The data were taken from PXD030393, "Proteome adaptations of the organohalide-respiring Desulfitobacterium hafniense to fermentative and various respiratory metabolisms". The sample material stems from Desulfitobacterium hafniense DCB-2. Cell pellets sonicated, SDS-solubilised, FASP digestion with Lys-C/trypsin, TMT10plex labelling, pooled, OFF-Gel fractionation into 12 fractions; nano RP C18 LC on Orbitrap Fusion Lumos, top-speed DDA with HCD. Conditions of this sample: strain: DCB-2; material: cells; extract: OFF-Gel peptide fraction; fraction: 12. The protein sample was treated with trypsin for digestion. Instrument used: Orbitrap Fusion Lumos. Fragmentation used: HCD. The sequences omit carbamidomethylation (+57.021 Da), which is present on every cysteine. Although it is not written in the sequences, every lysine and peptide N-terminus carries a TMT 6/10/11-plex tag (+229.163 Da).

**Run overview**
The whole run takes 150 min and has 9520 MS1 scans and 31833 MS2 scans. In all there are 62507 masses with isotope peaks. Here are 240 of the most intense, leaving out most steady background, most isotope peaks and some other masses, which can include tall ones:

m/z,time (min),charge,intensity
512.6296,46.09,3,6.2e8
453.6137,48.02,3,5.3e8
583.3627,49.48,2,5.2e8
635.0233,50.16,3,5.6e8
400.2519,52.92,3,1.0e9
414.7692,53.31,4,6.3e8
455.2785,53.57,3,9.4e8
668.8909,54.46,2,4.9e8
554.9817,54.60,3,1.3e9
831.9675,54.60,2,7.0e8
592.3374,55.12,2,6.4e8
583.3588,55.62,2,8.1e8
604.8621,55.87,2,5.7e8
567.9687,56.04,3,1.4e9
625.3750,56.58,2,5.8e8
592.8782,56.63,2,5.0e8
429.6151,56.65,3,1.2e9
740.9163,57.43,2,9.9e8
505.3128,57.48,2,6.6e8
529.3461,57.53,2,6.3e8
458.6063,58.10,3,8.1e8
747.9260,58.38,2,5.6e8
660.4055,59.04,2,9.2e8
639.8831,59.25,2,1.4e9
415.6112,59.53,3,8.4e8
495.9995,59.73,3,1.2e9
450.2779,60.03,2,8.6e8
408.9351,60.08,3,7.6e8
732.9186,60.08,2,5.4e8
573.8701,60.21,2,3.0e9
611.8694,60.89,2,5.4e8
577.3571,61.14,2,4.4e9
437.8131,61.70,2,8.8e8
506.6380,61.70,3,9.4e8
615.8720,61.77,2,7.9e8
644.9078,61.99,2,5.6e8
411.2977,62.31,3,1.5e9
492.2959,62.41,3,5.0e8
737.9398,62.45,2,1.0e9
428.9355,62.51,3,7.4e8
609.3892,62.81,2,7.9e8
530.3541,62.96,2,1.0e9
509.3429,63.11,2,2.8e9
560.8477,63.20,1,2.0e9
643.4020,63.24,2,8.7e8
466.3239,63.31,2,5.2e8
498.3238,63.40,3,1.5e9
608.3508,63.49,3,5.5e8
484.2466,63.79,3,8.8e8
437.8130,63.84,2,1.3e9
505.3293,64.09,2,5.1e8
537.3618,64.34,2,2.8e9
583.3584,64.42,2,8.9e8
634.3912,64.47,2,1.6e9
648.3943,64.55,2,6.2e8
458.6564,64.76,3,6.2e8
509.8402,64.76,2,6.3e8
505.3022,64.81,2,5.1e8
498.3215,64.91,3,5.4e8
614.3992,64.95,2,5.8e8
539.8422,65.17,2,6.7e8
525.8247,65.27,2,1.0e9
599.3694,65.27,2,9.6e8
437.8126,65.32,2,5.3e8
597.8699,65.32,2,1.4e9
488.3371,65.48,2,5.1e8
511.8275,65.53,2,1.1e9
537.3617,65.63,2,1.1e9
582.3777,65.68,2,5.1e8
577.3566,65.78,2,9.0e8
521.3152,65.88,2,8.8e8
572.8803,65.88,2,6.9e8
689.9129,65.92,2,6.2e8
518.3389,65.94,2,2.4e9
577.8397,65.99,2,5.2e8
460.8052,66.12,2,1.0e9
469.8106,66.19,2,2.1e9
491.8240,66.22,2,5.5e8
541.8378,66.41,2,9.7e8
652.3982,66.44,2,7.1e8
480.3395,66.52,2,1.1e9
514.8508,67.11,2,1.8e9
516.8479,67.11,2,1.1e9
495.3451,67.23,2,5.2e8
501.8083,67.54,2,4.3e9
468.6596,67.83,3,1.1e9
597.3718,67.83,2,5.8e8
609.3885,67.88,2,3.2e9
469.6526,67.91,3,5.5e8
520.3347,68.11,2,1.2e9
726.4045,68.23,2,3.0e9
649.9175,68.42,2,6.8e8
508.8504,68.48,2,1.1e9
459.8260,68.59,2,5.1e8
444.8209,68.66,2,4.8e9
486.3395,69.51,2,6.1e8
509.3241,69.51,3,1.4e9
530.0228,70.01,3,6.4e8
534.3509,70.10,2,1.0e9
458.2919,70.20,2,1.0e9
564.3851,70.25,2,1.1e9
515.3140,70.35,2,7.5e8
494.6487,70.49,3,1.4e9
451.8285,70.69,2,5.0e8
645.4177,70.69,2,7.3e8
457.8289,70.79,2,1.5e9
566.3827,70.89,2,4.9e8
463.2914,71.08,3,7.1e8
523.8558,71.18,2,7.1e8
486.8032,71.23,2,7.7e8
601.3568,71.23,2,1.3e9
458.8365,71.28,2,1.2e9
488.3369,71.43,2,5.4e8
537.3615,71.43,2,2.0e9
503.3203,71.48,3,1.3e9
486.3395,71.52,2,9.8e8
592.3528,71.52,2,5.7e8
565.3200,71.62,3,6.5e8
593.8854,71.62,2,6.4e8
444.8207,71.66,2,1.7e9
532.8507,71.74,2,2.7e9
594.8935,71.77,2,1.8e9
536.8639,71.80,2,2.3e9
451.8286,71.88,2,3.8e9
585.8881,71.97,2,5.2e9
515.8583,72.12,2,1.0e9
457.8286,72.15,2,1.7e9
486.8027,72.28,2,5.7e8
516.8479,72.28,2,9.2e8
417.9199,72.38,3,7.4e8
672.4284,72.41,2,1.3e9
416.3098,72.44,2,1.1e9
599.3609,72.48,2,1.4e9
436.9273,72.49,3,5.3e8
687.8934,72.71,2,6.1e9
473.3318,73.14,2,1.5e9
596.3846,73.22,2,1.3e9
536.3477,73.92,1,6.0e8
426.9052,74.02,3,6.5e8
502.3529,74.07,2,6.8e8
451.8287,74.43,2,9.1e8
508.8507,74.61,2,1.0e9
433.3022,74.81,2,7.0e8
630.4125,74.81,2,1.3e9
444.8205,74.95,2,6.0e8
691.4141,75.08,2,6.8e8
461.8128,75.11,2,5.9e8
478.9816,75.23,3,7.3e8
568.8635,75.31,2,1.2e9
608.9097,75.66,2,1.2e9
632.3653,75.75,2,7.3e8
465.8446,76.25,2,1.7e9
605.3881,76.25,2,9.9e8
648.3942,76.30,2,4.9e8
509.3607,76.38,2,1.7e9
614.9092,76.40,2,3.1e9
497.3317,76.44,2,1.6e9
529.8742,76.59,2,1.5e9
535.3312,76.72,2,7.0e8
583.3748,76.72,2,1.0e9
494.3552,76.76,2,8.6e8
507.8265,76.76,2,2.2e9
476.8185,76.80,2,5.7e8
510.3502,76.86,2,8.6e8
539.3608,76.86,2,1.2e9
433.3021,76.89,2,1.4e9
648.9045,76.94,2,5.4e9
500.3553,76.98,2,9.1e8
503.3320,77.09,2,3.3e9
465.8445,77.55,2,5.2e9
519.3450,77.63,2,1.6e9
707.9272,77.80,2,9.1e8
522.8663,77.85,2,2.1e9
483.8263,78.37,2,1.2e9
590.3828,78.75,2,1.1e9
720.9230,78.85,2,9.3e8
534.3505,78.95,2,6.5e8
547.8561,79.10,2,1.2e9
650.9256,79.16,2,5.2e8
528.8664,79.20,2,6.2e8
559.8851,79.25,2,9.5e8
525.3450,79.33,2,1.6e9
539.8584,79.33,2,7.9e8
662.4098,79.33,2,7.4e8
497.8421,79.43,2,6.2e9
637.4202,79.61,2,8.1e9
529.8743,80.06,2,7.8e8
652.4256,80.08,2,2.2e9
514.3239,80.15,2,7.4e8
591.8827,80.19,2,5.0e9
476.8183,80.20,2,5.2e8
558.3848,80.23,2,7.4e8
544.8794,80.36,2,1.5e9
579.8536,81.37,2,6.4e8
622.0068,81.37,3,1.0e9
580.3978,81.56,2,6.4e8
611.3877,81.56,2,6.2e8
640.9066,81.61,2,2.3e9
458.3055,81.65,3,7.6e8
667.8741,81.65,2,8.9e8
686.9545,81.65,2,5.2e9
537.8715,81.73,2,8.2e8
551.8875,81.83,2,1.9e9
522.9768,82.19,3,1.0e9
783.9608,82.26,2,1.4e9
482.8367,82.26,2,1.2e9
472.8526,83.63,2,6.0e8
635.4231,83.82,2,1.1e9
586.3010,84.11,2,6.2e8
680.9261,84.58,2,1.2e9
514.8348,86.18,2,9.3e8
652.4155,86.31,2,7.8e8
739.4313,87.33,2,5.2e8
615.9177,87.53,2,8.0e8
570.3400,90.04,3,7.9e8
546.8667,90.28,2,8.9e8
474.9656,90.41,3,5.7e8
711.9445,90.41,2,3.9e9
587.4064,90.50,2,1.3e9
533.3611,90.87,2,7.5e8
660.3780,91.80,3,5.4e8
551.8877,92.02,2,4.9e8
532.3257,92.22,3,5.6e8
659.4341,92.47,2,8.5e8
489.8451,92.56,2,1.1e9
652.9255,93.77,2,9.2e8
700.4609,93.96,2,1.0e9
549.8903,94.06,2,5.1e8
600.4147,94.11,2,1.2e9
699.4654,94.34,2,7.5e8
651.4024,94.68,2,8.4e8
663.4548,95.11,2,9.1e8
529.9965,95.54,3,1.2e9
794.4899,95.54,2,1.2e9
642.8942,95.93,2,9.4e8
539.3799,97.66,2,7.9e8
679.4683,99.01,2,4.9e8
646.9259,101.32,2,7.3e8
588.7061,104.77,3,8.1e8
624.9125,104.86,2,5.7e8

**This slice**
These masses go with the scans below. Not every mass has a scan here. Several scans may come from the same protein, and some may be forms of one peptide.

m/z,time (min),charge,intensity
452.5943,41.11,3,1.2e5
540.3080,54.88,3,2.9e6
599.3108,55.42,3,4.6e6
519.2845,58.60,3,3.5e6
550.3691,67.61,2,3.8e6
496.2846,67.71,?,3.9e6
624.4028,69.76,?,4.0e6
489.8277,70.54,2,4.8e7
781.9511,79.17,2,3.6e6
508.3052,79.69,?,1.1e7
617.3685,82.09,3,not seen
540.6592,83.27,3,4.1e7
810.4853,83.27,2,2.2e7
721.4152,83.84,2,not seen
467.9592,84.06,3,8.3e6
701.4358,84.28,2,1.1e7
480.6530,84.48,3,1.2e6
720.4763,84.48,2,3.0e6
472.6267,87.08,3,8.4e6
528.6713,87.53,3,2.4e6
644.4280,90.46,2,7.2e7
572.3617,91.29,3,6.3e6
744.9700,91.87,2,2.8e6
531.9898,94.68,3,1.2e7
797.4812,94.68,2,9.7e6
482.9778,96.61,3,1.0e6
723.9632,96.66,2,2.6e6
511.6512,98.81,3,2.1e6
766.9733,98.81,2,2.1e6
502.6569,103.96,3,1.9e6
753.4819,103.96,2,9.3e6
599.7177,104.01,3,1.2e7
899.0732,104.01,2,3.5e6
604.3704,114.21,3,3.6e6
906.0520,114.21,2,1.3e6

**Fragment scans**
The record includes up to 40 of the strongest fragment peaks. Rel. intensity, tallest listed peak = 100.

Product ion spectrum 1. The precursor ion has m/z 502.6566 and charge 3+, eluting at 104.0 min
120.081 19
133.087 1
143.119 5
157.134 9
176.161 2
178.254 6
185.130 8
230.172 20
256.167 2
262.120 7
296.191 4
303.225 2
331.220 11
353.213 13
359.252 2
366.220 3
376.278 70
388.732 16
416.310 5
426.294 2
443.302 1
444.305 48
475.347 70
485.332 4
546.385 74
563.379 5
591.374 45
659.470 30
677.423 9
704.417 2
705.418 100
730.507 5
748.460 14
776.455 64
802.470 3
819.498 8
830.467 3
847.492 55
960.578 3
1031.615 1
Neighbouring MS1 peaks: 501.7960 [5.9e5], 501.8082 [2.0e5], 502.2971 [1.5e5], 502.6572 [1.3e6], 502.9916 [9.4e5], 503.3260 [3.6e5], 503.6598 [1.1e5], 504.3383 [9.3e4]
Fragment matches: 376.278 is y(1) +K, 475.347 is y(2) +V, 546.385 is y(3) +A, 659.470 is y(4) +L, 730.507 is y(5) +A, 331.220 is b(1) +T, 444.305 is b(2) +L, 591.374 is b(3) +F, 705.418 is b(4) +N, 776.455 is b(5) +A, 847.492 is b(6) +A, 960.578 is b(7) +L, 1031.615 is b(8) +A, 359.252 is y(1)-NH3, 426.294 is b(2)-H2O, 830.467 is b(6)-NH3, 303.225 is a(1), 416.310 is a(2), 563.379 is a(3), 677.423 is a(4), 748.460 is a(5), 819.498 is a(6), 157.134 is int(AL-CO), 185.130 is int(AL), 256.167 is int(AAL), 262.120 is int(FN), 120.081 is imm(F), 230.172 is intact tag
First choice: TLFNAALAVK - 99%
Source protein: Uncharacterized protein (Dhaf_1524, B8FP51)

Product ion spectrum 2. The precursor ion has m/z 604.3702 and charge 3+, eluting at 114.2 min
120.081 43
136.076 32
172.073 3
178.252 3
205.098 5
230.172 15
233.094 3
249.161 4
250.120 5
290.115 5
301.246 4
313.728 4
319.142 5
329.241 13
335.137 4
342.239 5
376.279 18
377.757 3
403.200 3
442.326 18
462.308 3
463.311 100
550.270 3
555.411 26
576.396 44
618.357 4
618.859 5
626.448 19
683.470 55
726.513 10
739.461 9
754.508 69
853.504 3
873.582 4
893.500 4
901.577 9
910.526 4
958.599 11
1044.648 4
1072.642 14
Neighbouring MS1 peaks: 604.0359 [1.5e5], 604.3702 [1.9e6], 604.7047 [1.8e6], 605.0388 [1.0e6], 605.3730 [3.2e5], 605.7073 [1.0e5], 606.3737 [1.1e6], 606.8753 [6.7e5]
Fragment matches: 376.279 is y(1) +K, 463.311 is y(2) +S, 576.396 is y(3) +I, 739.461 is y(4) +Y, 853.504 is y(5) +N, 910.526 is y(6) +G, 329.241 is b(1) +V, 442.326 is b(2) +L, 555.411 is b(3) +L, 626.448 is b(4) +A, 683.470 is b(5) +G, 754.508 is b(6) +A, 901.577 is b(7) +F, 958.599 is b(8) +G, 1072.642 is b(9) +N, 893.500 is y(6)-NH3, 301.246 is a(1), 726.513 is a(6), 873.582 is a(7), 1044.648 is a(9), 172.073 is int(GN), 205.098 is int(FG), 319.142 is int(FGN), 335.137 is int(GNY), 120.081 is imm(F), 136.076 is imm(Y), 230.172 is intact tag
First choice: VLLAGAFGNYISK - 99%
Source protein: Ferredoxin (Dhaf_3310, B8G2H8)

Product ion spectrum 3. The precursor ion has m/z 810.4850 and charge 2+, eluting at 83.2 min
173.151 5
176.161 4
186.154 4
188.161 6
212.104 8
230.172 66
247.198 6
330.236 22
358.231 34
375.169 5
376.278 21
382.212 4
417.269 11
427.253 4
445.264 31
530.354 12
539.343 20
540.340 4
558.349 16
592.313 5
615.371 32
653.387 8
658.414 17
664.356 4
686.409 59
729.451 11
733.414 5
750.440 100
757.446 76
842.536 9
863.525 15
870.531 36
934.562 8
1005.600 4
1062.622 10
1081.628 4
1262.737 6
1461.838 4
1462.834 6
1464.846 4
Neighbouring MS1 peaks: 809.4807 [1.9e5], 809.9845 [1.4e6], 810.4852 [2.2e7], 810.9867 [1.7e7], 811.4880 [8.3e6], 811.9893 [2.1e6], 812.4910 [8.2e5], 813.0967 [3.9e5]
Fragment matches: 376.278 is y(1) +K, 539.343 is y(2) +Y, 653.387 is y(3) +N, 750.440 is y(4) +P, 863.525 is y(5) +L, 934.562 is y(6) +A, 1005.600 is y(7) +A, 1062.622 is y(8) +G, 1262.737 is y(10) +SL, 358.231 is b(1) +Q, 445.264 is b(2) +S, 558.349 is b(3) +L, 615.371 is b(4) +G, 686.409 is b(5) +A, 757.446 is b(6) +A, 870.531 is b(7) +L, 1081.628 is b(9) +PN, 733.414 is y(4)-NH3, 427.253 is b(2)-H2O, 540.340 is b(3)-H2O, 330.236 is a(1), 417.269 is a(2), 530.354 is a(3), 658.414 is a(5), 729.451 is a(6), 842.536 is a(7), 212.104 is int(PN), 375.169 is int(PNY), 230.172 is intact tag
First choice: QSLGAALPNYK - 99%
Source protein: PilT protein domain protein (Dhaf_0393, B8G1T7)

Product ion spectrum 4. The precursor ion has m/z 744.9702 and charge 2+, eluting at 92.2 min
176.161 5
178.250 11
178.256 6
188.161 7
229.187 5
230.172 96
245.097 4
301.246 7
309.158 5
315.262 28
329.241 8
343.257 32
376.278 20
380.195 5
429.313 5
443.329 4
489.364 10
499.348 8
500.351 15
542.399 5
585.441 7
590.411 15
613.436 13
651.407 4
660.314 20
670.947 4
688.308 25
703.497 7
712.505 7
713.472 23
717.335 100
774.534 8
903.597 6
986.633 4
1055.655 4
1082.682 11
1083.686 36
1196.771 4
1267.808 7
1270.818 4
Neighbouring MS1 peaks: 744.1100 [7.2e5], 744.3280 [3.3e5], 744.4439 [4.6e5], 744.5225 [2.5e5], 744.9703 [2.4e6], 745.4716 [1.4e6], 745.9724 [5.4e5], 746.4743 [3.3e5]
Fragment matches: 376.278 is y(1) +K, 489.364 is y(2) +L, 590.411 is y(3) +T, 703.497 is y(4) +L, 774.534 is y(5) +A, 343.257 is b(1) +L, 1082.682 is y(8)-CH4SO, 651.407 is b(4)-CH4SO, 315.262 is a(1), 230.172 is intact tag
First choice: LPM(ox)QALTLK - 95%
Source protein: RNA polymerase sigma factor SigI (sigI, B8FZ04)

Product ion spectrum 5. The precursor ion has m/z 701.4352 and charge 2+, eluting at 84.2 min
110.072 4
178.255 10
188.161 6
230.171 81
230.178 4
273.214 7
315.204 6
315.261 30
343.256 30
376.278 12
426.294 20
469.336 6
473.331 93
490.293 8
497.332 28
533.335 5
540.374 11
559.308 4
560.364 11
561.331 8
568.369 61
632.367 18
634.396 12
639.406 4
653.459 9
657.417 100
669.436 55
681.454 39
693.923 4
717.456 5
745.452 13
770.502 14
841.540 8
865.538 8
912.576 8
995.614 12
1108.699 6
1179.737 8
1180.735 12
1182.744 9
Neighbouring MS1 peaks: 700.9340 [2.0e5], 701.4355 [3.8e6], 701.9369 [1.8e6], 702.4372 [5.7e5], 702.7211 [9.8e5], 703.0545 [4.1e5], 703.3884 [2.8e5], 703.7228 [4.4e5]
Fragment matches: 376.278 is y(1) +K, 473.331 is y(2) +P, 560.364 is y(3) +S, 657.417 is y(4) +P, 770.502 is y(5) +L, 841.540 is y(6) +A, 912.576 is y(7) +A, 343.256 is b(1) +L, 490.293 is b(2) +M(ox), 561.331 is b(3) +A, 632.367 is b(4) +A, 745.452 is b(5) +L, 639.406 is y(4)-H2O, 995.614 is y(8)-CH4SO, 426.294 is b(2)-CH4SO, 497.332 is b(3)-CH4SO, 568.369 is b(4)-CH4SO, 681.454 is b(5)-CH4SO, 865.538 is b(7)-CH4SO, 315.261 is a(1), 533.335 is a(3), 717.456 is a(5), 669.436 is parent-CH4SO++, 230.171 is intact tag
First choice: LM(ox)AALPSPK - 99%
Source protein: Ferredoxin (Dhaf_3310, B8G2H8)

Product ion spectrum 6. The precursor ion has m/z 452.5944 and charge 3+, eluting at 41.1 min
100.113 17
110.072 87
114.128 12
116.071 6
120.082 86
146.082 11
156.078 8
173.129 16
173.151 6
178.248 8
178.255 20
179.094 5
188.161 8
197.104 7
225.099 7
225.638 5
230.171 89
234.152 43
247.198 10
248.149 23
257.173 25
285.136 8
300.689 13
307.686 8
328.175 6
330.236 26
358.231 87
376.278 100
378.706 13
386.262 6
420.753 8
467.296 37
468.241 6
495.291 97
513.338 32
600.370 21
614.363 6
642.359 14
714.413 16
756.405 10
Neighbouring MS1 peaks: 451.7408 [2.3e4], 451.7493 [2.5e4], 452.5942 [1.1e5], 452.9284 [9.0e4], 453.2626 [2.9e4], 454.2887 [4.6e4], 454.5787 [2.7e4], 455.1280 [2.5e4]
Fragment matches: 376.278 is y(1) +K, 513.338 is y(2) +H, 257.173 is y(2)++, 600.370 is y(3) +S, 300.689 is y(3)++, 714.413 is y(4) +N, 358.231 is b(1) +Q, 495.291 is b(2) +H, 248.149 is b(2)++, 642.359 is b(3) +F, 756.405 is b(4) +N, 378.706 is b(4)++, 330.236 is a(1), 467.296 is a(2), 614.363 is a(3), 197.104 is int(SH-CO), 225.099 is int(SH), 285.136 is int(HF), 110.072 is imm(H), 120.082 is imm(F), 230.171 is intact tag
First choice: QHFNSHK - 99%
Source protein: UvrABC system protein C (uvrC, Q24WC0)

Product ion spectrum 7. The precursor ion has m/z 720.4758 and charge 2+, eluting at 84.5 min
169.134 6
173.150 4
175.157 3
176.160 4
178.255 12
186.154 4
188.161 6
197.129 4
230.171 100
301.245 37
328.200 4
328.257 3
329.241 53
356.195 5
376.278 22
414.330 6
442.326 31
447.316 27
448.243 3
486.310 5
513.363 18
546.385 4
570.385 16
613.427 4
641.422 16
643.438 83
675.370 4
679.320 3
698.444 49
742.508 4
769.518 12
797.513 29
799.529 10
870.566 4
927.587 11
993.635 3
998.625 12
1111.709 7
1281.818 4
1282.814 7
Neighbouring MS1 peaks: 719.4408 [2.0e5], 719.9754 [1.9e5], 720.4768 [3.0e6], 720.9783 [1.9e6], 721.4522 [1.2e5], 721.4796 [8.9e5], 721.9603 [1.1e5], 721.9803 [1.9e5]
Fragment matches: 376.278 is y(1) +K, 447.316 is y(2) +A, 546.385 is y(3) +V, 643.438 is y(4) +P, 742.508 is y(5) +V, 799.529 is y(6) +G, 870.566 is y(7) +A, 927.587 is y(8) +G, 998.625 is y(9) +A, 1111.709 is y(10) +I, 329.241 is b(1) +V, 442.326 is b(2) +I, 513.363 is b(3) +A, 570.385 is b(4) +G, 641.422 is b(5) +A, 698.444 is b(6) +G, 797.513 is b(7) +V, 993.635 is b(9) +PV, 301.245 is a(1), 414.330 is a(2), 613.427 is a(5), 769.518 is a(7), 169.134 is int(VP-CO), 197.129 is int(VP), 230.171 is intact tag
First choice: VIAGAGVPVAK - 99%
Source protein: Anthranilate phosphoribosyltransferase (trpD, B8FVH5)

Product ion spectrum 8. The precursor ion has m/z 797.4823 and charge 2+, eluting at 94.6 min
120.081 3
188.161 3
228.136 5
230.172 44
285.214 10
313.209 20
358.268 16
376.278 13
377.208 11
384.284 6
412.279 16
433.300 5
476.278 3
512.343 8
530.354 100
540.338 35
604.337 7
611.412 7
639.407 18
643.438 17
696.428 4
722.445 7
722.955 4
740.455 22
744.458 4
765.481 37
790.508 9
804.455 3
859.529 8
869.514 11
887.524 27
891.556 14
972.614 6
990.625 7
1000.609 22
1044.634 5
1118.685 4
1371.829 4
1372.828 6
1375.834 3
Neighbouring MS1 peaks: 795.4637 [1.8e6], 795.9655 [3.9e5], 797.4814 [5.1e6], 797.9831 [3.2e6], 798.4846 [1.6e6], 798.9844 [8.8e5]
Fragment matches: 376.278 is y(1) +K, 433.300 is y(2) +G, 530.354 is y(3) +P, 643.438 is y(4) +L, 790.508 is y(5) +F, 891.556 is y(6) +T, 990.625 is y(7) +V, 1118.685 is y(8) +Q, 377.208 is b(1) +M(ox), 476.278 is b(2) +V, 604.337 is b(3) +Q, 804.455 is b(5) +VT, 358.268 is y(1)-H2O, 512.343 is y(3)-H2O, 972.614 is y(7)-H2O, 412.279 is b(2)-CH4SO, 540.338 is b(3)-CH4SO, 639.407 is b(4)-CH4SO, 740.455 is b(5)-CH4SO, 887.524 is b(6)-CH4SO, 1000.609 is b(7)-CH4SO, 765.481 is parent-CH4SO++, 120.081 is imm(F), 230.172 is intact tag
First choice: M(ox)VQVTFLPGK - 99%
Source protein: Ferredoxin (Dhaf_3310, B8G2H8)

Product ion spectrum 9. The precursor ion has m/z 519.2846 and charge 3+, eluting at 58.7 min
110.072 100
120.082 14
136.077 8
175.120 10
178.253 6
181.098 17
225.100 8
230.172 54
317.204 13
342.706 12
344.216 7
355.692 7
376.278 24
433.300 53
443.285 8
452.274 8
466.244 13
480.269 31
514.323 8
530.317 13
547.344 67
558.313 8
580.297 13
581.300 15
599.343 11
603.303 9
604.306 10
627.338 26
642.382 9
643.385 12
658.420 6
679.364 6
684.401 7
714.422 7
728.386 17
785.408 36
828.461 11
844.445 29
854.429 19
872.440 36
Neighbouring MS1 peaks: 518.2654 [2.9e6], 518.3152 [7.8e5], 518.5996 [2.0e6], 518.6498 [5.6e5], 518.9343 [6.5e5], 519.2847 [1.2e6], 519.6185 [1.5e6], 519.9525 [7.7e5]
Fragment matches: 376.278 is y(1) +K, 433.300 is y(2) +G, 547.344 is y(3) +N, 684.401 is y(4) +H, 342.706 is y(4)++, 828.461 is y(6) +GS, 317.204 is b(1) +S, 480.269 is b(2) +Y, 627.338 is b(3) +F, 728.386 is b(4) +T, 785.408 is b(5) +G, 872.440 is b(6) +S, 530.317 is y(3)-NH3, 854.429 is b(6)-H2O, 452.274 is a(2), 599.343 is a(3), 844.445 is a(6), 225.100 is int(SH), 110.072 is imm(H), 120.082 is imm(F), 136.077 is imm(Y), 230.172 is intact tag
First choice: SYFTGSHNGK - 99%
Source protein: UvrABC system protein C (uvrC, Q24WC0)

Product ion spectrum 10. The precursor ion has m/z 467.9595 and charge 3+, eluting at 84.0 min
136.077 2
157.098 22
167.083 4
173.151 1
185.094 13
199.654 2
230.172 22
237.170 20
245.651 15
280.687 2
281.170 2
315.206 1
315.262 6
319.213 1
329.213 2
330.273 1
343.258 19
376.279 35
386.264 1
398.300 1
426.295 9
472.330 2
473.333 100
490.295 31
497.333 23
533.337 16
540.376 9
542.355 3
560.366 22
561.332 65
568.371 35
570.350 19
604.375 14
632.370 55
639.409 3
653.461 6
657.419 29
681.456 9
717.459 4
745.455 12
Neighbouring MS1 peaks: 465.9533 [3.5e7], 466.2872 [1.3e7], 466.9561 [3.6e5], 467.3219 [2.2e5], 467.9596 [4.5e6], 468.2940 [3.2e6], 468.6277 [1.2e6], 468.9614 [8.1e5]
Same neutral mass as scan 5, in a different charge state and at about the same time. Shared peaks include scan 5's b(2), b(3), b(4), b(5), y(1), y(2), y(3) and y(4).
Fragment matches: 376.279 is y(1) +K, 473.333 is y(2) +P, 237.170 is y(2)++, 560.366 is y(3) +S, 280.687 is y(3)++, 657.419 is y(4) +P, 329.213 is y(4)++, 343.258 is b(1) +L, 490.295 is b(2) +M(ox), 561.332 is b(3) +A, 632.370 is b(4) +A, 745.455 is b(5) +L, 542.355 is y(3)-H2O, 639.409 is y(4)-H2O, 426.295 is b(2)-CH4SO, 497.333 is b(3)-CH4SO, 568.371 is b(4)-CH4SO, 681.456 is b(5)-CH4SO, 315.262 is a(1), 533.337 is a(3), 604.375 is a(4), 717.459 is a(5), 157.098 is int(PS-CO), 167.083 is int(PS-H2O), 185.094 is int(PS), 230.172 is intact tag
First choice: LM(ox)AALPSPK - 99%
Source protein: Ferredoxin (Dhaf_3310, B8G2H8)

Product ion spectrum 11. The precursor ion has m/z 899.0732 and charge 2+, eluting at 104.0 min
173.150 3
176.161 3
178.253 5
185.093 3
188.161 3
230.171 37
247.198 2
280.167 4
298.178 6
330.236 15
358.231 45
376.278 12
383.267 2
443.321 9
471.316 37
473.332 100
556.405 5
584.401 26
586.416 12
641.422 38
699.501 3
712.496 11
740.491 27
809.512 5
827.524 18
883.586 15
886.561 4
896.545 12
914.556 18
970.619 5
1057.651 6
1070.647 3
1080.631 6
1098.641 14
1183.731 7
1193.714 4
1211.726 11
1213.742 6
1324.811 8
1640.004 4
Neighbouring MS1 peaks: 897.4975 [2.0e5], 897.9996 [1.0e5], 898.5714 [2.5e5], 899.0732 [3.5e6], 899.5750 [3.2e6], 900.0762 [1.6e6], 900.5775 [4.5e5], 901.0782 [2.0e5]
Fragment matches: 376.278 is y(1) +K, 473.332 is y(2) +P, 586.416 is y(3) +L, 699.501 is y(4) +L, 883.586 is y(6) +PS, 970.619 is y(7) +S, 1057.651 is y(8) +S, 1213.742 is y(10) +GV, 358.231 is b(1) +Q, 471.316 is b(2) +L, 584.401 is b(3) +L, 641.422 is b(4) +G, 740.491 is b(5) +V, 827.524 is b(6) +S, 914.556 is b(7) +S, 1098.641 is b(9) +PS, 1211.726 is b(10) +L, 1324.811 is b(11) +L, 809.512 is b(6)-H2O, 896.545 is b(7)-H2O, 1080.631 is b(9)-H2O, 1193.714 is b(10)-H2O, 330.236 is a(1), 443.321 is a(2), 556.405 is a(3), 712.496 is a(5), 886.561 is a(7), 1070.647 is a(9), 1183.731 is a(10), 185.093 is int(SP), 280.167 is int(PSL-H2O), 298.178 is int(PSL), 383.267 is int(LLGV), 230.171 is intact tag
First choice: QLLGVSSPSLLPK - 99%
Source protein: Anthranilate phosphoribosyltransferase (trpD, B8FVH5)

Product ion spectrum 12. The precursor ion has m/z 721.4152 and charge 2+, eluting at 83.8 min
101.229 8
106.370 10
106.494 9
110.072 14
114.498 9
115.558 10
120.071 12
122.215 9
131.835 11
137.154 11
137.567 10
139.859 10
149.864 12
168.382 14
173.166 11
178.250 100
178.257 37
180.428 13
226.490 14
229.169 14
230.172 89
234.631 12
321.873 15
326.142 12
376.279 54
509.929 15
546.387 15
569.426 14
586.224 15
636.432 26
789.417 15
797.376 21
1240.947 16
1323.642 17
Fragment matches: no ion series assigned
First choice: no confident match

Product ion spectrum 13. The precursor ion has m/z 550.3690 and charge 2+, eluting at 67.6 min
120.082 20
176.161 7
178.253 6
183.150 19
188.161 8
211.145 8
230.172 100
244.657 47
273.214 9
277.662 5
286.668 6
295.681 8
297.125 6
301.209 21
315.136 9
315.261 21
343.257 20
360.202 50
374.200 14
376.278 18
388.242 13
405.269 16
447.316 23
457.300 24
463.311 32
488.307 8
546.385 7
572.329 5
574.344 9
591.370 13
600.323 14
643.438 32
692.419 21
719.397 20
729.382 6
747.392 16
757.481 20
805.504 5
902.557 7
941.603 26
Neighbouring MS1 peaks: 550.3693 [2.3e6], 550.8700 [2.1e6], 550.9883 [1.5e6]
Against scan 7, this peptide measures about 340.21 Da lighter. Shared peaks include that scan's y(1), y(2), y(3) and y(4). Moved by the same mass: that scan's b(5) to 301.209 (b(1) here), b(7) to 457.300 (b(3) here).
Fragment matches: 376.278 is y(1) +K, 447.316 is y(2) +A, 546.385 is y(3) +V, 643.438 is y(4) +P, 301.209 is b(1) +A, 457.300 is b(3) +GV, 273.214 is a(1), 230.172 is intact tag
First choice: AGVPVAK - 98%
Source protein: Anthranilate phosphoribosyltransferase (trpD, B8FVH5)

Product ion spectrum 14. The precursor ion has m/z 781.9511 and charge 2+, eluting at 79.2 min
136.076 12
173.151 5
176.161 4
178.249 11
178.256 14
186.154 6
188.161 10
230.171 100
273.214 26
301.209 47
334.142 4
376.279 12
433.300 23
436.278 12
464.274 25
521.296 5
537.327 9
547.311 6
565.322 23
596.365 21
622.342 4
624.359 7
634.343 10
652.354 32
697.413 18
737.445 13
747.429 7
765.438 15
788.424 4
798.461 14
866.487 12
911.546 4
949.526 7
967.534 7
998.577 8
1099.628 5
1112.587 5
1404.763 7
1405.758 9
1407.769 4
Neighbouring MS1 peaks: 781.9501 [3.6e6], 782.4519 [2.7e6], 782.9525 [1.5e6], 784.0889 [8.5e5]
Fragment matches: 376.279 is y(1) +K, 433.300 is y(2) +G, 596.365 is y(3) +Y, 697.413 is y(4) +T, 798.461 is y(5) +T, 911.546 is y(6) +L, 998.577 is y(7) +S, 1099.628 is y(8) +T, 301.209 is b(1) +A, 464.274 is b(2) +Y, 565.322 is b(3) +T, 652.354 is b(4) +S, 765.438 is b(5) +L, 866.487 is b(6) +T, 967.534 is b(7) +T, 547.311 is b(3)-H2O, 634.343 is b(4)-H2O, 747.429 is b(5)-H2O, 949.526 is b(7)-H2O, 1112.587 is b(8)-H2O, 273.214 is a(1), 436.278 is a(2), 537.327 is a(3), 624.359 is a(4), 737.445 is a(5), 136.076 is imm(Y), 230.171 is intact tag
First choice: AYTSLTTYGK - 99%
Source protein: Glycosyl transferase family 2 (Dhaf_4473, B8FWH7)

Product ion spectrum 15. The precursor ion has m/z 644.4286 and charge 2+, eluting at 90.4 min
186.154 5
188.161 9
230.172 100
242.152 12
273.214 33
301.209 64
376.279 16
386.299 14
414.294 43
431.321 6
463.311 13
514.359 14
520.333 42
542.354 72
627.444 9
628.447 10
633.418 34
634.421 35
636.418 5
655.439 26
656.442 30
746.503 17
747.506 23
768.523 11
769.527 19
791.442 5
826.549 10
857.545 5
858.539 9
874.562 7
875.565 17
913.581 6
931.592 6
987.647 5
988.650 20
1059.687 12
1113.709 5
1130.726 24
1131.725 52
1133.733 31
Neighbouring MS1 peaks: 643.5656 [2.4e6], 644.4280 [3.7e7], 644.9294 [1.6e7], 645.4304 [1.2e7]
Fragment matches: 376.279 is y(1) +K, 463.311 is y(2) +S, 520.333 is y(3) +G, 633.418 is y(4) +L, 746.503 is y(5) +I, 874.562 is y(6) +Q, 987.647 is y(7) +L, 301.209 is b(1) +A, 414.294 is b(2) +L, 542.354 is b(3) +Q, 655.439 is b(4) +I, 768.523 is b(5) +L, 273.214 is a(1), 386.299 is a(2), 514.359 is a(3), 627.444 is a(4), 242.152 is int(LQ), 230.172 is intact tag
First choice: ALQILGSK - 99%
Source protein: Anthranilate phosphoribosyltransferase (trpD, B8FVH5)

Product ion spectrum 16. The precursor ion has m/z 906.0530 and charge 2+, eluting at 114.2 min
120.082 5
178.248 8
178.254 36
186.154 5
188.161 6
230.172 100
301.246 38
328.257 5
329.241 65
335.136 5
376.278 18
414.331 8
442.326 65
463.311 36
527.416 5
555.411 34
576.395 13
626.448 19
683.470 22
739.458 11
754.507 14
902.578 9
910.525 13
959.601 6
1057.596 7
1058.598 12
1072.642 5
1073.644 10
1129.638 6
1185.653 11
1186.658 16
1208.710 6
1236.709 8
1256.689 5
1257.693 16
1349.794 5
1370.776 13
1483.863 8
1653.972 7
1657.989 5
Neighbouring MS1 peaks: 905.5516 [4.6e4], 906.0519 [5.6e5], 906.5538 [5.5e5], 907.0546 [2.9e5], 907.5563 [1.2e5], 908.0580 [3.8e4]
Same neutral mass as scan 2, in a different charge state and at about the same time. The peaks in common include scan 2's b(5), b(6), b(9), y(1), y(2), y(3), y(4) and y(6).
Fragment matches: 376.278 is y(1) +K, 463.311 is y(2) +S, 576.395 is y(3) +I, 739.458 is y(4) +Y, 910.525 is y(6) +GN, 1057.596 is y(7) +F, 1185.653 is y(9) +GA, 1256.689 is y(10) +A, 329.241 is b(1) +V, 442.326 is b(2) +L, 555.411 is b(3) +L, 626.448 is b(4) +A, 683.470 is b(5) +G, 754.507 is b(6) +A, 1072.642 is b(9) +FGN, 301.246 is a(1), 414.331 is a(2), 527.416 is a(3), 335.136 is int(GNY), 120.082 is imm(F), 230.172 is intact tag, 1186.658 is y(9) 13C
First choice: VLLAGAFGNYISK - 99%
Source protein: Ferredoxin (Dhaf_3310, B8G2H8)

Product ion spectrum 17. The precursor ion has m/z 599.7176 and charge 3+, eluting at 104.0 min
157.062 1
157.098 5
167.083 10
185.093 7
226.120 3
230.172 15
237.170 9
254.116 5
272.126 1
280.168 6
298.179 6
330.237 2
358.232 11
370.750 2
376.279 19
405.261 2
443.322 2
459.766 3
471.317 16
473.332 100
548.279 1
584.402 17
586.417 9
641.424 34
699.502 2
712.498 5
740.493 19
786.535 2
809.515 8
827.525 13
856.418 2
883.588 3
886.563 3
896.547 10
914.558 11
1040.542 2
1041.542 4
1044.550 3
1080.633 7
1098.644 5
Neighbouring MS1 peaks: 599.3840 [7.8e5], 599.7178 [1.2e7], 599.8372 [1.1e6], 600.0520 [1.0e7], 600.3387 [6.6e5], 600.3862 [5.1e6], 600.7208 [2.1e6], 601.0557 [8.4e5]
The same neutral mass as scan 11, in a different charge state and at about the same time. The peaks in common include scan 11's b(6), b(7), b(9), y(1), y(2), y(3), y(4) and y(6).
Fragment matches: 376.279 is y(1) +K, 473.332 is y(2) +P, 237.170 is y(2)++, 586.417 is y(3) +L, 699.502 is y(4) +L, 786.535 is y(5) +S, 883.588 is y(6) +P, 358.232 is b(1) +Q, 471.317 is b(2) +L, 584.402 is b(3) +L, 641.424 is b(4) +G, 740.493 is b(5) +V, 827.525 is b(6) +S, 914.558 is b(7) +S, 1098.644 is b(9) +PS, 809.515 is b(6)-H2O, 896.547 is b(7)-H2O, 1080.633 is b(9)-H2O, 330.237 is a(1), 443.322 is a(2), 712.498 is a(5), 886.563 is a(7), 157.098 is int(GV), 167.083 is int(SP-H2O), 185.093 is int(SP), 254.116 is int(SSP-H2O), 272.126 is int(SSP), 280.168 is int(PSL-H2O), 298.179 is int(PSL), 230.172 is intact tag
First choice: QLLGVSSPSLLPK - 99%
Source protein: Anthranilate phosphoribosyltransferase (trpD, B8FVH5)

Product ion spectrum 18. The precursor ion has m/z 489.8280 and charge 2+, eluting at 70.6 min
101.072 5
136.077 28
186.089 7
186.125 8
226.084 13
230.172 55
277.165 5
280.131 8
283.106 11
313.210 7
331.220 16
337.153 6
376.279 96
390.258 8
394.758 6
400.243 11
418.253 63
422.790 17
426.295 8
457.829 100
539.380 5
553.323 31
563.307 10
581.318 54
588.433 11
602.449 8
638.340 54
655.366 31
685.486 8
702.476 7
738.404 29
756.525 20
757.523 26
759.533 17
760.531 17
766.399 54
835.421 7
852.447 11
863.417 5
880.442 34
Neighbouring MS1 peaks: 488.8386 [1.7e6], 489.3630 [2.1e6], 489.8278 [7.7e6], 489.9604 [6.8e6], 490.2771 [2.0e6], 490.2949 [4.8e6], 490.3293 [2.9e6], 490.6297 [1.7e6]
Fragment matches: no ion series assigned
First choice: none found

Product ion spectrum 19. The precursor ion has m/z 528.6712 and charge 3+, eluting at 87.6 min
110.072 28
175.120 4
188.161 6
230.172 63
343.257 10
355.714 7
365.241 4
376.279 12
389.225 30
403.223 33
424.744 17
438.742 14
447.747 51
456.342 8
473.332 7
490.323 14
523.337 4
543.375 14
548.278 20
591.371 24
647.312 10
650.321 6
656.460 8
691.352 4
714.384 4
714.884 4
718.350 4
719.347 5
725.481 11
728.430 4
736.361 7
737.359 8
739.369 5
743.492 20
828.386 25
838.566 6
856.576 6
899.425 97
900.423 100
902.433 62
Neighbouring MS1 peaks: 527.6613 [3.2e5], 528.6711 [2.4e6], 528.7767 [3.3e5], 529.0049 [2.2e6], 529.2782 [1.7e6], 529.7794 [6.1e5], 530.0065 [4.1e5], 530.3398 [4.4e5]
Fragment matches: 376.279 is y(1) +K, 490.323 is y(2) +N, 591.371 is y(3) +T, 728.430 is y(4) +H, 343.257 is b(1) +L, 456.342 is b(2) +I, 543.375 is b(3) +S, 656.460 is b(4) +I, 743.492 is b(5) +S, 856.576 is b(6) +L, 355.714 is y(4)-H2O++, 725.481 is b(5)-H2O, 838.566 is b(6)-H2O, 110.072 is imm(H), 230.172 is intact tag
First choice: LISISLHTNK - 99%
Source protein: Uncharacterized protein (Dhaf_0460, B8G204)

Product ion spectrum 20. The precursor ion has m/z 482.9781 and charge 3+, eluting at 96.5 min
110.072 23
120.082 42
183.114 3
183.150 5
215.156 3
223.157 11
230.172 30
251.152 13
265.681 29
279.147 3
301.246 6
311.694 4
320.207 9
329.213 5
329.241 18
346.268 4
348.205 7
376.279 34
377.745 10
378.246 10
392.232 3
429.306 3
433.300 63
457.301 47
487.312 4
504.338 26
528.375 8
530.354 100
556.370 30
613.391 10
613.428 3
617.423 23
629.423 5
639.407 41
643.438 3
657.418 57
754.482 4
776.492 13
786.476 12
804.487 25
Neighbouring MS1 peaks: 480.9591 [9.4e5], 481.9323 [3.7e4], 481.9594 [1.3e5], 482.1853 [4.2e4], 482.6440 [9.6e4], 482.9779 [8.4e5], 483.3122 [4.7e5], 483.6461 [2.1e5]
Relative to scan 8, the neutral mass is about 147.04 Da lighter. Shared peaks include that scan's y(1), y(2), y(3) and y(4). Shifted by that mass: scan 8's b(2) to 329.241 (b(1) here), b(3) to 457.301 (b(2) here), b(5) to 657.418 (b(4) here).
Fragment matches: 376.279 is y(1) +K, 433.300 is y(2) +G, 530.354 is y(3) +P, 265.681 is y(3)++, 643.438 is y(4) +L, 329.241 is b(1) +V, 457.301 is b(2) +Q, 556.370 is b(3) +V, 657.418 is b(4) +T, 804.487 is b(5) +F, 639.407 is b(4)-H2O, 786.476 is b(5)-H2O, 301.246 is a(1), 429.306 is a(2), 528.375 is a(3), 629.423 is a(4), 776.492 is a(5), 120.082 is imm(F), 230.172 is intact tag
First choice: VQVTFLPGK - 99%
Source protein: Ferredoxin (Dhaf_3310, B8G2H8)

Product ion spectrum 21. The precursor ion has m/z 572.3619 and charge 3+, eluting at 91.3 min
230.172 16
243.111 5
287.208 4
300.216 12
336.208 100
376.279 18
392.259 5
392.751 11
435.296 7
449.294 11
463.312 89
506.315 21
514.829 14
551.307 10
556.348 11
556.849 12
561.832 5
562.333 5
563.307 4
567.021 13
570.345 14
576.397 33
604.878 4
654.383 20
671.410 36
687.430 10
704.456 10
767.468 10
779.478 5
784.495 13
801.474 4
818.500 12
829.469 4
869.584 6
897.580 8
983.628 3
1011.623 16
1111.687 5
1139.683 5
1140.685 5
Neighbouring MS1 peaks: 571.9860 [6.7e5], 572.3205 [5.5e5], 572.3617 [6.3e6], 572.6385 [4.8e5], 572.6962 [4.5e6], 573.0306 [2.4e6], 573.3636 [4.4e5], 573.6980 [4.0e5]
Fragment matches: 376.279 is y(1) +K, 463.312 is y(2) +S, 576.397 is y(3) +I, 704.456 is y(4) +Q, 818.500 is y(5) +N, 671.410 is b(4), 336.208 is b(4)++, 784.495 is b(5) +I, 392.751 is b(5)++, 897.580 is b(6) +L, 449.294 is b(6)++, 1011.623 is b(7) +N, 506.315 is b(7)++, 1139.683 is b(8) +Q, 570.345 is b(8)++, 687.430 is y(4)-NH3, 801.474 is y(5)-NH3, 654.383 is b(4)-NH3, 767.468 is b(5)-NH3, 561.832 is b(8)-NH3++, 869.584 is a(6), 983.628 is a(7), 1111.687 is a(8), 243.111 is int(NQ), 230.172 is intact tag, 562.333 is b(8)-NH3++ 13C, 1140.685 is b(8) 13C
First choice: RGLDILNQISK - 99%
Source protein: PilT protein domain protein (Dhaf_0393, B8G1T7)

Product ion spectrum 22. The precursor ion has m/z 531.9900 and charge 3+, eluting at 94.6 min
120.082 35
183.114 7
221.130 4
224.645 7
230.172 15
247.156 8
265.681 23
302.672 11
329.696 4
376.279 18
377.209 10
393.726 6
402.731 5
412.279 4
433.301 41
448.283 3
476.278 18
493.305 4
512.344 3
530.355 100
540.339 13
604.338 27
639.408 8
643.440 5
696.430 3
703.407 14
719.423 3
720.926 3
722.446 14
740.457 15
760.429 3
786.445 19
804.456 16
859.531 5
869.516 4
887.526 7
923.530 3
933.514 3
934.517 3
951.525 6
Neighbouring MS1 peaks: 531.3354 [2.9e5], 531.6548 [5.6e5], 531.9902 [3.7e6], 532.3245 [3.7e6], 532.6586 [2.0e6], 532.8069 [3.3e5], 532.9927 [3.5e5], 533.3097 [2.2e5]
Same neutral mass as scan 8, at another charge and at about the same time. The peaks in common include that scan's b(1), b(2), b(3), b(5), y(1), y(2), y(3) and y(4).
Fragment matches: 376.279 is y(1) +K, 433.301 is y(2) +G, 530.355 is y(3) +P, 265.681 is y(3)++, 643.440 is y(4) +L, 377.209 is b(1) +M(ox), 476.278 is b(2) +V, 604.338 is b(3) +Q, 703.407 is b(4) +V, 804.456 is b(5) +T, 951.525 is b(6) +F, 512.344 is y(3)-H2O, 412.279 is b(2)-CH4SO, 540.339 is b(3)-CH4SO, 639.408 is b(4)-CH4SO, 740.457 is b(5)-CH4SO, 786.445 is b(5)-H2O, 887.526 is b(6)-CH4SO, 933.514 is b(6)-H2O, 448.283 is a(2), 923.530 is a(6), 120.082 is imm(F), 230.172 is intact tag, 934.517 is b(6)-H2O 13C
First choice: M(ox)VQVTFLPGK - 99%
Source protein: Ferredoxin (Dhaf_3310, B8G2H8)

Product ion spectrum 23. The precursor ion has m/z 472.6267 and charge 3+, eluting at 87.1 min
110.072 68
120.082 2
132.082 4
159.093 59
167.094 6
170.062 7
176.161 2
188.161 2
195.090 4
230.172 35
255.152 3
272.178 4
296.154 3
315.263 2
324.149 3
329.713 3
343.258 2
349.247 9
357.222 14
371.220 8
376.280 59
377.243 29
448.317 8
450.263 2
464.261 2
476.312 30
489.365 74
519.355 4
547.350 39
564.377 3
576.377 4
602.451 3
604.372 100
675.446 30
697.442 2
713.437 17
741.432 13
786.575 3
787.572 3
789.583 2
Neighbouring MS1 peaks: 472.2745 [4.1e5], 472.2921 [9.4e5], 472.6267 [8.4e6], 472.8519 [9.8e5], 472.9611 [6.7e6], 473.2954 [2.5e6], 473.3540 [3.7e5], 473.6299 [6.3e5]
Fragment matches: 376.280 is y(1) +K, 489.365 is y(2) +L, 675.446 is y(3) +W, 377.243 is b(1) +F, 476.312 is b(2) +V, 547.350 is b(3) +A, 604.372 is b(4) +G, 741.432 is b(5) +H, 371.220 is b(5)++, 464.261 is b(6)++ +W, 329.713 is y(3)-NH3++, 349.247 is a(1), 448.317 is a(2), 519.355 is a(3), 576.377 is a(4), 713.437 is a(5), 167.094 is int(GH-CO), 195.090 is int(GH), 296.154 is int(HW-CO), 324.149 is int(HW), 110.072 is imm(H), 120.082 is imm(F), 159.093 is imm(W), 230.172 is intact tag
First choice: FVAGHWLK - 99%
Source protein: Uncharacterized protein (Dhaf_1524, B8FP51)

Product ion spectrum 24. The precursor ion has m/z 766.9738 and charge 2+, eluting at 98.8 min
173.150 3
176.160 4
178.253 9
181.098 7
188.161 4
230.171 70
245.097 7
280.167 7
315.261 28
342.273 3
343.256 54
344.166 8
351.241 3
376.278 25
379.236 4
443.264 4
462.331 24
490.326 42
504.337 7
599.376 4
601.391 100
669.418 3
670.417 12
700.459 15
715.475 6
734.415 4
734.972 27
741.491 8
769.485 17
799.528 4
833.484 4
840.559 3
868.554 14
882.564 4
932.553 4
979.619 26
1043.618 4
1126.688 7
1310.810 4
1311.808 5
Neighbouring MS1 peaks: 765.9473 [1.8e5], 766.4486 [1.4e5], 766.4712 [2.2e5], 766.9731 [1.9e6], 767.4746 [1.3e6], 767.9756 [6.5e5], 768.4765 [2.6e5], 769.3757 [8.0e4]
Fragment matches: 376.278 is y(1) +K, 504.337 is y(2) +Q, 601.391 is y(3) +P, 700.459 is y(4) +V, 799.528 is y(5) +V, 1043.618 is y(7) +PM(ox), 343.256 is b(1) +L, 490.326 is b(2) +F, 734.415 is b(4) +PM(ox), 833.484 is b(5) +V, 932.553 is b(6) +V, 882.564 is y(6)-CH4SO, 979.619 is y(7)-CH4SO, 1126.688 is y(8)-CH4SO, 670.417 is b(4)-CH4SO, 769.485 is b(5)-CH4SO, 868.554 is b(6)-CH4SO, 315.261 is a(1), 462.331 is a(2), 734.972 is parent-CH4SO++, 245.097 is int(PM(ox)), 344.166 is int(PM(ox)V), 230.171 is intact tag
First choice: LFPM(ox)VVPQK - 99%
Source protein: UvrABC system protein C (uvrC, Q24WC0)

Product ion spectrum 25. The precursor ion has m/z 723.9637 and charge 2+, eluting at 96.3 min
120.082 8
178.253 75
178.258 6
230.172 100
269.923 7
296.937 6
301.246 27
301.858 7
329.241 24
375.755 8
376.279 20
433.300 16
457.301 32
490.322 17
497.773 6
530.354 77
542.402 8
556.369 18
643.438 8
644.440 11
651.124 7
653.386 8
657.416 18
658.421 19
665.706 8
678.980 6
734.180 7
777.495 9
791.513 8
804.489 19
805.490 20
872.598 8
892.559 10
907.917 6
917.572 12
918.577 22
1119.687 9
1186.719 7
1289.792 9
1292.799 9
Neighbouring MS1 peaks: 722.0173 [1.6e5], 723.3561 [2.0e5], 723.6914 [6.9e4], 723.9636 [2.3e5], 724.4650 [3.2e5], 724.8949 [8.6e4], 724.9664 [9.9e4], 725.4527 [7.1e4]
Same neutral mass as scan 20, in a different charge state and at about the same time. The peaks in common include that scan's b(2), b(3), b(4), b(5), y(1), y(2), y(3) and y(4).
Fragment matches: 376.279 is y(1) +K, 433.300 is y(2) +G, 530.354 is y(3) +P, 643.438 is y(4) +L, 329.241 is b(1) +V, 457.301 is b(2) +Q, 556.369 is b(3) +V, 657.416 is b(4) +T, 804.489 is b(5) +F, 917.572 is b(6) +L, 301.246 is a(1), 120.082 is imm(F), 230.172 is intact tag
First choice: VQVTFLPGK - 99%
Source protein: Ferredoxin (Dhaf_3310, B8G2H8)

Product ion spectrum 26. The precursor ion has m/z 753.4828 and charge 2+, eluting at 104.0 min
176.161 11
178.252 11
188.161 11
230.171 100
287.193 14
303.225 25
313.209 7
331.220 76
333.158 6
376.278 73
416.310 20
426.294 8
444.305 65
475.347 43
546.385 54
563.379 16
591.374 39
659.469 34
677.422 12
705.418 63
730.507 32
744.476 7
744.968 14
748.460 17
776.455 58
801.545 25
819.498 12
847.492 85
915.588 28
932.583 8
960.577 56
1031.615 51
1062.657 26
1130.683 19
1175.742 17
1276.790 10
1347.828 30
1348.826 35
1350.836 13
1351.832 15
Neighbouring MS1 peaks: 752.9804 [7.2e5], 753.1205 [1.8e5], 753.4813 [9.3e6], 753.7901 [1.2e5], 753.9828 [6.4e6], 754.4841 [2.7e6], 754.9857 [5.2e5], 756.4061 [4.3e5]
The same neutral mass as scan 1, at another charge and at about the same time. Shared peaks include that scan's b(6), b(7), b(8), y(1), y(2), y(3), y(4) and y(5).
Fragment matches: 376.278 is y(1) +K, 475.347 is y(2) +V, 546.385 is y(3) +A, 659.469 is y(4) +L, 730.507 is y(5) +A, 801.545 is y(6) +A, 915.588 is y(7) +N, 1062.657 is y(8) +F, 1175.742 is y(9) +L, 331.220 is b(1) +T, 444.305 is b(2) +L, 591.374 is b(3) +F, 705.418 is b(4) +N, 776.455 is b(5) +A, 847.492 is b(6) +A, 960.577 is b(7) +L, 1031.615 is b(8) +A, 1130.683 is b(9) +V, 426.294 is b(2)-H2O, 303.225 is a(1), 416.310 is a(2), 563.379 is a(3), 677.422 is a(4), 748.460 is a(5), 819.498 is a(6), 932.583 is a(7), 744.476 is parent-H2O++, 744.968 is parent-NH3++, 333.158 is int(FNA), 230.171 is intact tag
First choice: TLFNAALAVK - 99%
Source protein: Uncharacterized protein (Dhaf_1524, B8FP51)

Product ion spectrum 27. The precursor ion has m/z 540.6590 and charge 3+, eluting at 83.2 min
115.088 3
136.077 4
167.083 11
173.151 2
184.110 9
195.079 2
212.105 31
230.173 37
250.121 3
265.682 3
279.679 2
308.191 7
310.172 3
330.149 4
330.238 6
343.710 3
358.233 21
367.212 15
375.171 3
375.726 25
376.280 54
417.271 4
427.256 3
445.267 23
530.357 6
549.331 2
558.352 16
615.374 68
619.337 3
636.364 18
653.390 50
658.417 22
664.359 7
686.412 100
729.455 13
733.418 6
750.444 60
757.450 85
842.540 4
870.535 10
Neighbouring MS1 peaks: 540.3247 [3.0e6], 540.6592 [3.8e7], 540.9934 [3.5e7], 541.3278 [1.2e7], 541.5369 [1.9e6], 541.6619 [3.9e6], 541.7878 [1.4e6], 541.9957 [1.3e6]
The same neutral mass as scan 3, at another charge and at about the same time. Recurring here: that scan's b(3), b(4), b(5), b(6), b(7), y(1), y(3) and y(4).
Fragment matches: 376.280 is y(1) +K, 653.390 is y(3) +NY, 750.444 is y(4) +P, 375.726 is y(4)++, 358.233 is b(1) +Q, 445.267 is b(2) +S, 558.352 is b(3) +L, 615.374 is b(4) +G, 686.412 is b(5) +A, 757.450 is b(6) +A, 870.535 is b(7) +L, 636.364 is y(3)-NH3, 733.418 is y(4)-NH3, 367.212 is y(4)-NH3++, 427.256 is b(2)-H2O, 330.238 is a(1), 417.271 is a(2), 530.357 is a(3), 658.417 is a(5), 729.455 is a(6), 842.540 is a(7), 184.110 is int(PN-CO), 212.105 is int(PN), 375.171 is int(PNY), 136.077 is imm(Y), 230.173 is intact tag
First choice: QSLGAALPNYK - 99%
Source protein: PilT protein domain protein (Dhaf_0393, B8G1T7)

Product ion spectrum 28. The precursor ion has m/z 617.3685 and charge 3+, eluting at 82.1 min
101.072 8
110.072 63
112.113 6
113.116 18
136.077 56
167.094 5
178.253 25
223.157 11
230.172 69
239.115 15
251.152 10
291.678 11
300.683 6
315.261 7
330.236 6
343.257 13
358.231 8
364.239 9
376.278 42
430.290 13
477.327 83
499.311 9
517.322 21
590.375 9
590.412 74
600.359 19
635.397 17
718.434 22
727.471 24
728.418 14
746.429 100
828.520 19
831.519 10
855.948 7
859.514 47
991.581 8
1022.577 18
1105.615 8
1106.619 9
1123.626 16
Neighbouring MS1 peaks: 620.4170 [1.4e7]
Fragment matches: 376.278 is y(1) +K, 477.327 is y(2) +T, 590.412 is y(3) +L, 727.471 is y(4) +H, 364.239 is y(4)++, 828.520 is y(5) +T, 991.581 is y(6) +Y, 343.257 is b(1) +L, 430.290 is b(2) +S, 517.322 is b(3) +S, 746.429 is b(5) +TQ, 859.514 is b(6) +I, 1022.577 is b(7) +Y, 1123.626 is b(8) +T, 499.311 is b(3)-H2O, 600.359 is b(4)-H2O, 728.418 is b(5)-H2O, 1105.615 is b(8)-H2O, 315.261 is a(1), 718.434 is a(5), 831.519 is a(6), 223.157 is int(HL-CO), 239.115 is int(TH), 251.152 is int(HL), 101.072 is imm(Q), 110.072 is imm(H), 136.077 is imm(Y), 230.172 is intact tag, 1106.619 is b(8)-H2O 13C
First choice: LSSTQIYTHLTK - 99%
Source protein: Tyrosine recombinase XerC (xerC, B8FRH1)

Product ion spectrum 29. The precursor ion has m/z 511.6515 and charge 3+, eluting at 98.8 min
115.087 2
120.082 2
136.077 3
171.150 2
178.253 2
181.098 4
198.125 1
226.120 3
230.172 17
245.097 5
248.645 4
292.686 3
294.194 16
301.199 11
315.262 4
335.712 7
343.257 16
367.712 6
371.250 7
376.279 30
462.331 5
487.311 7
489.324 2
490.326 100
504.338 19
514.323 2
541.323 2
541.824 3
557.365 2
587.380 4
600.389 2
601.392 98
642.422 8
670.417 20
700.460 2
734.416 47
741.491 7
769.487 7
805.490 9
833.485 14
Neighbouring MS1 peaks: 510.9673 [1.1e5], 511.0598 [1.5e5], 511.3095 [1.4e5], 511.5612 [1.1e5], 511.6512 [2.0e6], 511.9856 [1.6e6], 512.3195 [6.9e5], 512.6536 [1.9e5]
The same neutral mass as scan 24, in a different charge state and at about the same time. Recurring here: that scan's b(1), b(2), b(4), b(5), y(1), y(2), y(3) and y(4).
Fragment matches: 376.279 is y(1) +K, 504.338 is y(2) +Q, 601.392 is y(3) +P, 301.199 is y(3)++, 700.460 is y(4) +V, 343.257 is b(1) +L, 490.326 is b(2) +F, 587.380 is b(3) +P, 734.416 is b(4) +M(ox), 833.485 is b(5) +V, 487.311 is y(2)-NH3, 292.686 is y(3)-NH3++, 670.417 is b(4)-CH4SO, 769.487 is b(5)-CH4SO, 315.262 is a(1), 462.331 is a(2), 805.490 is a(5), 198.125 is int(PQ-CO), 226.120 is int(PQ), 245.097 is int(PM(ox)), 120.082 is imm(F), 230.172 is intact tag
First choice: LFPM(ox)VVPQK - 99%
Source protein: UvrABC system protein C (uvrC, Q24WC0)

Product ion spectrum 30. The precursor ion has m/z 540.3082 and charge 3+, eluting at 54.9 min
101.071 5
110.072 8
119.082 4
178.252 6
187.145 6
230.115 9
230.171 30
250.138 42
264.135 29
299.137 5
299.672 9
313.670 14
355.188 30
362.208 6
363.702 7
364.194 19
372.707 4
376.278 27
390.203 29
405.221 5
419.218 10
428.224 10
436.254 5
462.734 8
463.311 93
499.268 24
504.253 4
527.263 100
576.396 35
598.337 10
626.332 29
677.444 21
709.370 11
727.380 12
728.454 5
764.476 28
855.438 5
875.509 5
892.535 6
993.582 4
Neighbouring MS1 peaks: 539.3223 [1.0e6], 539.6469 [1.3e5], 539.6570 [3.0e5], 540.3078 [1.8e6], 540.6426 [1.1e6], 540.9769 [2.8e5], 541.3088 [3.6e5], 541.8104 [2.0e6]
Fragment matches: 376.278 is y(1) +K, 463.311 is y(2) +S, 576.396 is y(3) +I, 677.444 is y(4) +T, 764.476 is y(5) +S, 892.535 is y(6) +Q, 993.582 is y(7) +T, 390.203 is b(1) +C, 527.263 is b(2) +H, 264.135 is b(2)++, 626.332 is b(3) +V, 313.670 is b(3)++, 727.380 is b(4) +T, 364.194 is b(4)++, 855.438 is b(5) +Q, 428.224 is b(5)++, 875.509 is y(6)-NH3, 709.370 is b(4)-H2O, 355.188 is b(4)-H2O++, 419.218 is b(5)-H2O++, 462.734 is b(6)-H2O++, 362.208 is a(1), 499.268 is a(2), 598.337 is a(3), 230.115 is int(TQ), 101.071 is imm(Q), 110.072 is imm(H), 230.171 is intact tag
First choice: CHVTQSTISK - 99%
Source protein: Transcriptional regulator, LysR family (Dhaf_1575, B8FPA0)

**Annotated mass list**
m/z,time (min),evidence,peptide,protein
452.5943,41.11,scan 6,QHFNSHK,uvrC
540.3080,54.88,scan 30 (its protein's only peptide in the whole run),CHVTQSTISK,"Transcriptional regulator, LysR family (B8FPA0) (rests on one peptide)"
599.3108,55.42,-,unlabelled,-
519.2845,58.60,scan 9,SYFTGSHNGK,uvrC
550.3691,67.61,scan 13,AGVPVAK,trpD
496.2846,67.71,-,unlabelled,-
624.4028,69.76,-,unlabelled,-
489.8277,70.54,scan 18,unlabelled,-
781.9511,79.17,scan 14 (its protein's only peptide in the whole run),AYTSLTTYGK,Glycosyl transferase family 2 (B8FWH7) (rests on one peptide)
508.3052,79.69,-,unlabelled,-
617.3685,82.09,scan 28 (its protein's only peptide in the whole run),LSSTQIYTHLTK,xerC (rests on one peptide)
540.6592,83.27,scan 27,QSLGAALPNYK,PilT protein domain protein (B8G1T7)
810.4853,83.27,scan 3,QSLGAALPNYK,PilT protein domain protein (B8G1T7)
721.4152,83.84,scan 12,unlabelled,-
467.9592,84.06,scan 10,LM(ox)AALPSPK,Ferredoxin (B8G2H8)
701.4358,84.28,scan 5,LM(ox)AALPSPK,Ferredoxin (B8G2H8)
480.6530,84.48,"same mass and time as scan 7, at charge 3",VIAGAGVPVAK,trpD
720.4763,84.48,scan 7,VIAGAGVPVAK,trpD
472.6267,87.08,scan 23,FVAGHWLK,Uncharacterized protein (B8FP51)
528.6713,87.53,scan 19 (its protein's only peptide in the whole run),LISISLHTNK,Uncharacterized protein (B8G204) (rests on one peptide)
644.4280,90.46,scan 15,ALQILGSK,trpD
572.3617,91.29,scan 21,RGLDILNQISK,PilT protein domain protein (B8G1T7)
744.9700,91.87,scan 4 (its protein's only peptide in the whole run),LPM(ox)QALTLK,sigI (rests on one peptide)
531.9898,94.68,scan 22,M(ox)VQVTFLPGK,Ferredoxin (B8G2H8)
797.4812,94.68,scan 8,M(ox)VQVTFLPGK,Ferredoxin (B8G2H8)
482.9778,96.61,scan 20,VQVTFLPGK,Ferredoxin (B8G2H8)
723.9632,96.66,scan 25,VQVTFLPGK,Ferredoxin (B8G2H8)
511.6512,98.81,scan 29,LFPM(ox)VVPQK,uvrC
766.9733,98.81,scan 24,LFPM(ox)VVPQK,uvrC
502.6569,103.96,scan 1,TLFNAALAVK,Uncharacterized protein (B8FP51)
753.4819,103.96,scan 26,TLFNAALAVK,Uncharacterized protein (B8FP51)
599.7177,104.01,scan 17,QLLGVSSPSLLPK,trpD
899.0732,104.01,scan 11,QLLGVSSPSLLPK,trpD
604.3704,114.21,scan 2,VLLAGAFGNYISK,Ferredoxin (B8G2H8)
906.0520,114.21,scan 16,VLLAGAFGNYISK,Ferredoxin (B8G2H8)

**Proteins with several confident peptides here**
- Scans 1, 23 and 26: 2 peptides of Uncharacterized protein (Dhaf_1524, B8FP51). These scans cover residues 253-260 and 303-312 of its 425 residues.
- Scans 2, 5, 8, 10, 16, 20, 22 and 25: 4 peptides of Ferredoxin (Dhaf_3310, B8G2H8). These scans cover residues 1-10, 136-144 and 525-537 of its 608 residues.
- Scans 3, 21 and 27: 2 peptides of PilT protein domain protein (Dhaf_0393, B8G1T7). These scans cover residues 165-175 and 227-237 of its 388 residues.
- Scans 6, 9, 24 and 29: 3 peptides of UvrABC system protein C (uvrC, Q24WC0). These scans cover residues 58-67, 333-341 and 595-601 of its 607 residues.
- Scans 7, 11, 13, 15 and 17: 4 peptides of Anthranilate phosphoribosyltransferase (trpD, B8FVH5). These scans cover residues 100-110, 192-204 and 208-215 of its 336 residues.